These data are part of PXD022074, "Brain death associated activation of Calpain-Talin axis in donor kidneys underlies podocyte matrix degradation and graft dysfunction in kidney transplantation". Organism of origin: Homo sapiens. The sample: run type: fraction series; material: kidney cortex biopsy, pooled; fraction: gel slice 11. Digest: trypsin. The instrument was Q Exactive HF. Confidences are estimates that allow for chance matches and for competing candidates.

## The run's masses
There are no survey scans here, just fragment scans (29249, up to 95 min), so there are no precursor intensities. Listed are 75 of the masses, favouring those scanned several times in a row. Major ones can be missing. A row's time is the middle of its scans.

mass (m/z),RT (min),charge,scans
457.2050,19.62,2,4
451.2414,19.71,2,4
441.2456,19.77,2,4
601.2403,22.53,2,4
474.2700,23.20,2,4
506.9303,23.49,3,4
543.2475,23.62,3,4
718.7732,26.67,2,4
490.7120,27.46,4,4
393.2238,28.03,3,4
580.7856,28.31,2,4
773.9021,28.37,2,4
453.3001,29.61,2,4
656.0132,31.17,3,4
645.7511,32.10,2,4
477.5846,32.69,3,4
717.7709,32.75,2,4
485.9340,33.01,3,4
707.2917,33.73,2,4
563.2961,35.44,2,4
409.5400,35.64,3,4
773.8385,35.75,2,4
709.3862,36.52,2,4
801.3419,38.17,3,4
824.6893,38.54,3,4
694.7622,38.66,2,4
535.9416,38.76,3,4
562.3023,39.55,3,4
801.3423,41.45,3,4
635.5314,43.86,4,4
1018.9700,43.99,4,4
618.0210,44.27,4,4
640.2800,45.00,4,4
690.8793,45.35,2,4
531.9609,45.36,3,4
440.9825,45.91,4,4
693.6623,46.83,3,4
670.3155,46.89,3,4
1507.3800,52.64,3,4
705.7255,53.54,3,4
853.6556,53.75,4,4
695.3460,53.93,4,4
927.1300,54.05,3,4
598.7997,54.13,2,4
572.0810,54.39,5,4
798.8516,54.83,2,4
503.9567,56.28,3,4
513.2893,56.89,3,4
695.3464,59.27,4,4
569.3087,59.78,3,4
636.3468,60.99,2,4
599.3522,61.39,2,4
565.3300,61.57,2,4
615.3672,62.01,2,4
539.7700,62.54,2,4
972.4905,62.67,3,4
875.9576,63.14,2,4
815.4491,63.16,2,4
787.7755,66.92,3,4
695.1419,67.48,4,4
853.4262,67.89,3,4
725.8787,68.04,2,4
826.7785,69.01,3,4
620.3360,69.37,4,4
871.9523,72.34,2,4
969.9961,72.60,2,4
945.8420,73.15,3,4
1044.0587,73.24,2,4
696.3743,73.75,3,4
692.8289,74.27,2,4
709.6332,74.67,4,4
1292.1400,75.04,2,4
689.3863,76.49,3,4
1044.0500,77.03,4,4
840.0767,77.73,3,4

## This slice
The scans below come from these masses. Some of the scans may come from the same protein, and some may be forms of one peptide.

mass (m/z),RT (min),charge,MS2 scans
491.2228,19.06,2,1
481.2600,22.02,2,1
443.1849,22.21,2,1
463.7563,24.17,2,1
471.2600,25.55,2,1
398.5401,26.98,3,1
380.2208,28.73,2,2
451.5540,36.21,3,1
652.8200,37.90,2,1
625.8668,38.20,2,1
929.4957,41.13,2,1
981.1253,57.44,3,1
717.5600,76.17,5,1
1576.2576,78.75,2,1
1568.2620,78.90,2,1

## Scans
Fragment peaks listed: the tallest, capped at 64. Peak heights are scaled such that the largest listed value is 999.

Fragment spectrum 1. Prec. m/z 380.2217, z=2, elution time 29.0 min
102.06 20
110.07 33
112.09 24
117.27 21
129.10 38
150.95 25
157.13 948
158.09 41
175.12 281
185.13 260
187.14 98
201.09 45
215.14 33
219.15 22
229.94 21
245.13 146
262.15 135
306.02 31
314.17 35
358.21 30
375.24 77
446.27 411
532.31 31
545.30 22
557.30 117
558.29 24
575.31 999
Candidate: ALEAISR - confident
Peak identities: 102.06 immonium E | 112.09 immonium R-NH3 | 157.13 a2 | 158.09 y1-NH3 | 175.12 y1 | 185.13 b2 | 201.09 internal EA | 245.13 y2-NH3 | 262.15 y2 | 314.17 b3 | 358.21 y3-NH3 | 375.24 y3 | 446.27 y4 | 557.30 y5-H2O | 558.29 y5-NH3 | 575.31 y5

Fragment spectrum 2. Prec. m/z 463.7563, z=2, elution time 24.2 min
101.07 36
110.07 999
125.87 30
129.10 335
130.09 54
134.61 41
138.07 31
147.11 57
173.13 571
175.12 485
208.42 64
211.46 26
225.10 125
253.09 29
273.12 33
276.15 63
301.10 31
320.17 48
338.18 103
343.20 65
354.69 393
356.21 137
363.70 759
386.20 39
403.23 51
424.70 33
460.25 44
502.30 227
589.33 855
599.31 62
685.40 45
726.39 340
Candidate: TVHSVIDR - confident
Peak identities: 110.07 immonium H | 173.13 a2 | 175.12 y1 | 225.10 internal HS | 273.12 y2-NH3 | 320.17 b3-H2O | 338.18 b3 | 354.69 y6-H2O^2 | 363.70 y6^2 | 386.20 y3-NH3 | 403.23 y3 | 502.30 y4 | 589.33 y5 | 726.39 y6

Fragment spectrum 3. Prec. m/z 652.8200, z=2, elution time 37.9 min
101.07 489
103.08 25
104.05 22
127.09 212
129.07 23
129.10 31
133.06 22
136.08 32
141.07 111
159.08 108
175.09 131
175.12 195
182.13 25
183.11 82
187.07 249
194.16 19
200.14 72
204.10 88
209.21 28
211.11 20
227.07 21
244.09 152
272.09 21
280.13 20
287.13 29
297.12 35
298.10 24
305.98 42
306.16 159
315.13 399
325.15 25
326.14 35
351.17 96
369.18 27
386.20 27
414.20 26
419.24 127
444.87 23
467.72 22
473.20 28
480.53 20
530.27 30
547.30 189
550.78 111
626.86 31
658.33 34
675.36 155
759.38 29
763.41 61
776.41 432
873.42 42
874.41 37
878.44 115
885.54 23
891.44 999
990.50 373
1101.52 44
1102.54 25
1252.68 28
Candidate: ADQVDTQQLMR - confident
Peak identities: 101.07 immonium Q | 104.05 immonium M | 159.08 a2 | 175.12 y1 | 187.07 b2 | 244.09 internal DQ | 287.13 a3 | 297.12 b3-H2O | 298.10 b3-NH3 | 306.16 y2 | 315.13 b3 | 414.20 b4 | 419.24 y3 | 473.20 internal DTQQ | 530.27 y4-NH3 | 547.30 y4 | 550.78 y9-H2O^2 | 658.33 y5-NH3 | 675.36 y5 | 759.38 y6-NH3 | 776.41 y6 | 873.42 y7-H2O | 874.41 y7-NH3 | 891.44 y7 | 990.50 y8 | 1101.52 y9-NH3

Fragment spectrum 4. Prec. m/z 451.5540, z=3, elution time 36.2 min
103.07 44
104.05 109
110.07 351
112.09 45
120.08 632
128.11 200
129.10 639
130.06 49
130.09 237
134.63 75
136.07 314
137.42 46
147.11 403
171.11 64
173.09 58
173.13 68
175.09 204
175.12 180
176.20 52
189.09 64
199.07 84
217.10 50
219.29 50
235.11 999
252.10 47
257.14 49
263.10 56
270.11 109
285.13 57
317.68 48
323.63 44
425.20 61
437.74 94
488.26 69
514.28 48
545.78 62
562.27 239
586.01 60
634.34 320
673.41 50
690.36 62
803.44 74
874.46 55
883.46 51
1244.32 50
Candidate: DFDTALKHYDK - confident
Peak identities: 110.07 immonium H | 120.08 immonium F | 129.10 y1-H2O | 130.09 y1-NH3 | 136.07 immonium Y | 147.11 y1 | 173.09 internal TA | 235.11 a2 | 263.10 b2 | 425.20 y3 | 437.74 y7^2 | 488.26 y8^2 | 545.78 y9^2 | 562.27 y4 | 690.36 y5 | 803.44 y6 | 874.46 y7

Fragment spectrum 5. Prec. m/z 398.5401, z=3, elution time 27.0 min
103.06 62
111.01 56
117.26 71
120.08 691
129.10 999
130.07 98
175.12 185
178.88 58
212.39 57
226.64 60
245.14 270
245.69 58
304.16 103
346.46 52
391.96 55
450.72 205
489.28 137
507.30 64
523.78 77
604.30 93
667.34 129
Candidate: KKGAM[+15.9949]DELER with an M+1 precursor - tentative
Peak identities: 129.10 b2^2 | 175.12 y1 | 304.16 y2

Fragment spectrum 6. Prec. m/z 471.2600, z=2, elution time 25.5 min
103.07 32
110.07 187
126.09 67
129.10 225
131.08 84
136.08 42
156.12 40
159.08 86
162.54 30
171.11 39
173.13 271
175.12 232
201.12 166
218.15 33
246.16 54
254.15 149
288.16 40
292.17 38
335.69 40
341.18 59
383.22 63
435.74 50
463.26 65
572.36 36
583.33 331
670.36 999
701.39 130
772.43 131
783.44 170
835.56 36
Candidate: ASLSLSHAR - confident
Peak identities: 110.07 immonium H | 131.08 a2 | 159.08 b2 | 173.13 internal SL-CO | 175.12 y1 | 201.12 internal SL | 246.16 y2 | 254.15 b3-H2O | 288.16 internal SLS | 292.17 y5^2 | 335.69 y6^2 | 341.18 b4-H2O | 383.22 y3 | 435.74 y8^2 | 583.33 y5 | 670.36 y6 | 783.44 y7

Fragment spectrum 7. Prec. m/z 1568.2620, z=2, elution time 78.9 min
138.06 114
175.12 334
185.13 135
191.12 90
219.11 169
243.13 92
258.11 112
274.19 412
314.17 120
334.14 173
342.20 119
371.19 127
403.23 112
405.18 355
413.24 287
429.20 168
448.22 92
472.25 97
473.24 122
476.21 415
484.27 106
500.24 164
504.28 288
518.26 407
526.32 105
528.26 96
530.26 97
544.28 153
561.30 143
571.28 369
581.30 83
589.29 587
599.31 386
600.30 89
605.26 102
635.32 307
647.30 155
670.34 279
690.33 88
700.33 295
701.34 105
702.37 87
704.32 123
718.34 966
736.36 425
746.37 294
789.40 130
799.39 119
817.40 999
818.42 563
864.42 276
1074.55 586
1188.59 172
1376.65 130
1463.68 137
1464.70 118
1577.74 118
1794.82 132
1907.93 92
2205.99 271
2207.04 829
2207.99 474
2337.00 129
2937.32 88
Candidate: AFADALEVIPMALSENSGMNPIQTMTEVR - confident
Peak identities: 175.12 y1 | 185.13 internal AL | 191.12 a2 | 219.11 b2 | 243.13 internal LE | 258.11 internal ADA | 274.19 y2 | 314.17 internal ALE | 334.14 internal FAD | 342.20 internal LEV | 371.19 internal ADAL | 403.23 y3 | 405.18 b4 | 413.24 internal ALEV | 448.22 a5 | 476.21 b5 | 504.28 y4 | 561.30 a6 | 571.28 b6-H2O | 589.29 b6 | 635.32 y5 | 700.33 b7-H2O | 718.34 b7 | 736.36 y6 | 799.39 b8-H2O | 817.40 b8 | 864.42 y7 | 1074.55 y9 | 1188.59 y10 | 1376.65 y12 | 1463.68 y13 | 1577.74 y14 | 2205.99 y20

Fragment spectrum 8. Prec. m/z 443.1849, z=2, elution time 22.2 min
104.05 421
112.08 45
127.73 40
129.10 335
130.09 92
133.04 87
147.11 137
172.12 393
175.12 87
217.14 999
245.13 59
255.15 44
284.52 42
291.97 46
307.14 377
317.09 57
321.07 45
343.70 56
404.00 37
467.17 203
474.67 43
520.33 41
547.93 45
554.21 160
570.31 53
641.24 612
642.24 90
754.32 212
Candidate: MLSSC[+57.0215]C[+57.0215]K - confident
Peak identities: 104.05 immonium M | 129.10 y1-H2O | 130.09 y1-NH3 | 133.04 immonium C(cam) | 147.11 y1 | 217.14 a2 | 245.13 b2 | 307.14 y2 | 321.07 internal C[+57.0215]C[+57.0215] | 467.17 y3 | 554.21 y4 | 641.24 y5 | 754.32 y6

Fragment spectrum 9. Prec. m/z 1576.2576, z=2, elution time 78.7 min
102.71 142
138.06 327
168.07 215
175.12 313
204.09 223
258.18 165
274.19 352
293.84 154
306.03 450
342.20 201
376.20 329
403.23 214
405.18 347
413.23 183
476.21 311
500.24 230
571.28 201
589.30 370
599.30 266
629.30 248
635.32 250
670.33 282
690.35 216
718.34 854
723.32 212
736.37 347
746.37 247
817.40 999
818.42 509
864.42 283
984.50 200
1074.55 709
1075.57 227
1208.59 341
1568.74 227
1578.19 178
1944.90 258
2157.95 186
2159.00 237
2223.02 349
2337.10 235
Relative to scan 7, the neutral mass is about 15.99 Da heavier. Shared peaks include scan 7's b8, y1, y2, y3, y5, y6, y7 and y9.
Candidate: AFADALEVIPMALSENSGM[+15.9949]NPIQTMTEVR - tentative / AFADALEVIPM[+15.9949]ALSENSGMNPIQTMTEVR - tentative
Positional isomers that this scan does not fully resolve.
Peak identities (top candidate): 175.12 y1 | 274.19 y2 | 342.20 internal LEV | 403.23 y3 | 405.18 b4 | 476.21 b5 | 571.28 b6-H2O | 589.30 b6 | 629.30 internal PMALSE | 635.32 y5 | 718.34 b7 | 736.37 y6 | 817.40 b8 | 864.42 y7 | 1074.55 y9 | 1208.59 y22-H2O^2

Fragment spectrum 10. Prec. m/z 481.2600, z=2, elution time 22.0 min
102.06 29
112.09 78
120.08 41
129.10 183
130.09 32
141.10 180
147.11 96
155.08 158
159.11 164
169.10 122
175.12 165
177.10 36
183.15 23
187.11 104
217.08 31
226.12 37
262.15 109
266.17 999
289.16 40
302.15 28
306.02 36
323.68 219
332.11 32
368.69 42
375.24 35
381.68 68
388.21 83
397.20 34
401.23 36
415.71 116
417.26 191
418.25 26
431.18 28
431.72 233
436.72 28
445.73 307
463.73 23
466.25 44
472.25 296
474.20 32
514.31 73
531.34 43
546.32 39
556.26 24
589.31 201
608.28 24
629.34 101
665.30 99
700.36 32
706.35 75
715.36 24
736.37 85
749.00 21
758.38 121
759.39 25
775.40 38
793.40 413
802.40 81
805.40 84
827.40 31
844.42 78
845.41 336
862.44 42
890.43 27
Candidate: VSEDLRSR - fairly confident
Peak identities: 102.06 immonium E | 112.09 immonium R-NH3 | 159.11 a2 | 169.10 b2-H2O | 175.12 y1 | 187.11 b2 | 217.08 internal SE | 262.15 y2 | 266.17 y4^2 | 323.68 y5^2 | 332.11 internal SED | 388.21 y6^2 | 401.23 y3-NH3 | 418.25 y3 | 431.18 b4 | 431.72 y7^2 | 472.25 prec-H2O^2 | 514.31 y4-NH3 | 531.34 y4 | 629.34 y5-NH3 | 700.36 b6 | 758.38 y6-NH3 | 775.40 y6 | 844.42 y7-H2O | 845.41 y7-NH3 | 862.44 y7

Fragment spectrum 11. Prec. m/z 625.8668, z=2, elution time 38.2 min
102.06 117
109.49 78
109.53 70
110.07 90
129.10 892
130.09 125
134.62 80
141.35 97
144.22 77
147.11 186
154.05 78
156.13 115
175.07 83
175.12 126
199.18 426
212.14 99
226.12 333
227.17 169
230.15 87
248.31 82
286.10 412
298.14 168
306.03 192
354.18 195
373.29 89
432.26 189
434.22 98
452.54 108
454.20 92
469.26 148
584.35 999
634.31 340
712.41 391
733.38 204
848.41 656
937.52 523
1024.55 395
Candidate: LLSPQQPALQR - leaning
Peak identities: 175.12 y1 | 199.18 a2 | 227.17 b2 | 354.18 internal PQQ | 469.26 y8^2 | 584.35 y5 | 712.41 y6 | 937.52 y8 | 1024.55 y9

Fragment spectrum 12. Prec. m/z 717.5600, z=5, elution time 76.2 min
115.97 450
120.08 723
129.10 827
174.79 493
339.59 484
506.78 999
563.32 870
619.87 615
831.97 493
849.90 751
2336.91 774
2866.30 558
Candidate: TPAHLLHEIILVDDDSDFDDLKGELDEYVQK with an M+1 precursor - tentative
Peak identities: 120.08 immonium F | 129.10 y1-H2O | 506.78 b9^2 | 563.32 b10^2 | 619.87 b11^2 | 849.90 y14^2

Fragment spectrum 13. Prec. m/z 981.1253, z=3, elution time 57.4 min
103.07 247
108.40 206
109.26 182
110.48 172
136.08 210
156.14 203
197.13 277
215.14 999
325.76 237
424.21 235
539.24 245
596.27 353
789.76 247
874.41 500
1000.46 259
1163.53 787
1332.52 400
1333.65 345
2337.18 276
Candidate: ELDPTNM[+15.9949]TYITNQAAVYFEKGDYNK - fairly confident
Peak identities: 136.08 immonium Y | 215.14 a2 | 424.21 y3 | 539.24 y4 | 596.27 y5 | 874.41 y15^2 | 1000.46 y8 | 1163.53 y9 | 1333.65 y11

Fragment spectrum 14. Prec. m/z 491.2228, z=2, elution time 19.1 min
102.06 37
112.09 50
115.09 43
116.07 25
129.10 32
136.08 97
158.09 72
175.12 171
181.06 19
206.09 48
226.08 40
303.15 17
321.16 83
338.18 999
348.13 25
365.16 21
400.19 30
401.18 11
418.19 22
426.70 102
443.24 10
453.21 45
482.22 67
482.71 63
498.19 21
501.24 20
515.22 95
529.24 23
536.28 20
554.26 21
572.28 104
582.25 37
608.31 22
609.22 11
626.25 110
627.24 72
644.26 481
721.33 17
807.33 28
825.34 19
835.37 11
Candidate: ENREDYR - confident
Peak identities: 102.06 a1 | 112.09 immonium R-NH3 | 136.08 immonium Y | 158.09 y1-NH3 | 175.12 y1 | 226.08 b2-H2O | 321.16 y2-NH3 | 338.18 y2 | 400.19 b3 | 401.18 internal RED | 418.19 y6-NH3^2 | 426.70 y6^2 | 453.21 y3 | 482.22 prec-H2O^2 | 482.71 prec-NH3^2 | 501.24 a4 | 515.22 internal NRED | 529.24 b4 | 582.25 y4 | 626.25 b5-H2O | 627.24 b5-NH3 | 644.26 b5 | 721.33 y5-NH3 | 807.33 b6 | 835.37 y6-NH3

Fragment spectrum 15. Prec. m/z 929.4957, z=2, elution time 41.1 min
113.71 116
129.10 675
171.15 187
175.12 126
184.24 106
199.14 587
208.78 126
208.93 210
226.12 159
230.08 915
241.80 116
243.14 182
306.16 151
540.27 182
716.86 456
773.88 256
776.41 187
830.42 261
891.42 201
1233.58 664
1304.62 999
Compared with scan 3, this peptide measures about 553.35 Da heavier. Shared peaks include scan 3's y1, y2, y6 and y7.
Candidate: VVLNKADQVDTQQLMR - confident
Peak identities: 171.15 a2 | 175.12 y1 | 199.14 b2 | 243.14 internal NK | 306.16 y2 | 716.86 y12^2 | 773.88 y13^2 | 776.41 y6 | 830.42 y14^2 | 891.42 y7 | 1233.58 y10 | 1304.62 y11

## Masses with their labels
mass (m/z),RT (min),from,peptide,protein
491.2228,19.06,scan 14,ENREDYR,STIP1
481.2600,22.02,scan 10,VSEDLRSR,FGA
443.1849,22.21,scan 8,MLSSC[+57.0215]C[+57.0215]K,STXBP1
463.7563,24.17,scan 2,TVHSVIDR,GALNT11
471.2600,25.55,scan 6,ASLSLSHAR,DGLUCY
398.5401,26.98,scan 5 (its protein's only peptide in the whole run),KKGAM[+15.9949]DELER with an M+1 precursor (uncertain),"SMAD9, if the peptide is right (rests on one peptide)"
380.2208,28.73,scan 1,ALEAISR,ACSF2
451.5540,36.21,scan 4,DFDTALKHYDK,STIP1
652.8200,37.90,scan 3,ADQVDTQQLMR,EHD4
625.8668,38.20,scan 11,LLSPQQPALQR (uncertain),"MEF2D, if the peptide is right"
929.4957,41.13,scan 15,VVLNKADQVDTQQLMR,EHD4
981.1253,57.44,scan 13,ELDPTNM[+15.9949]TYITNQAAVYFEKGDYNK,STIP1
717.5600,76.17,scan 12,TPAHLLHEIILVDDDSDFDDLKGELDEYVQK with an M+1 precursor (uncertain),"GALNT11, if the peptide is right"
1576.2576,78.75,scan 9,AFADALEVIPMALSENSGM[+15.9949]NPIQTMTEVR (site uncertain),CCT5
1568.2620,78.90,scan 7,AFADALEVIPMALSENSGMNPIQTMTEVR,CCT5

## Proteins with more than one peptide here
- Scans 3 and 15: 2 peptides of EH domain-containing protein 4 (EHD4, Q9H223). These scans cover residues 219-234 of its 541 residues.
- Scans 4, 13 and 14: 3 peptides of Stress-induced-phosphoprotein 1 (STIP1, P31948). These scans cover residues 240-250, 253-277 and 291-297 of its 543 residues.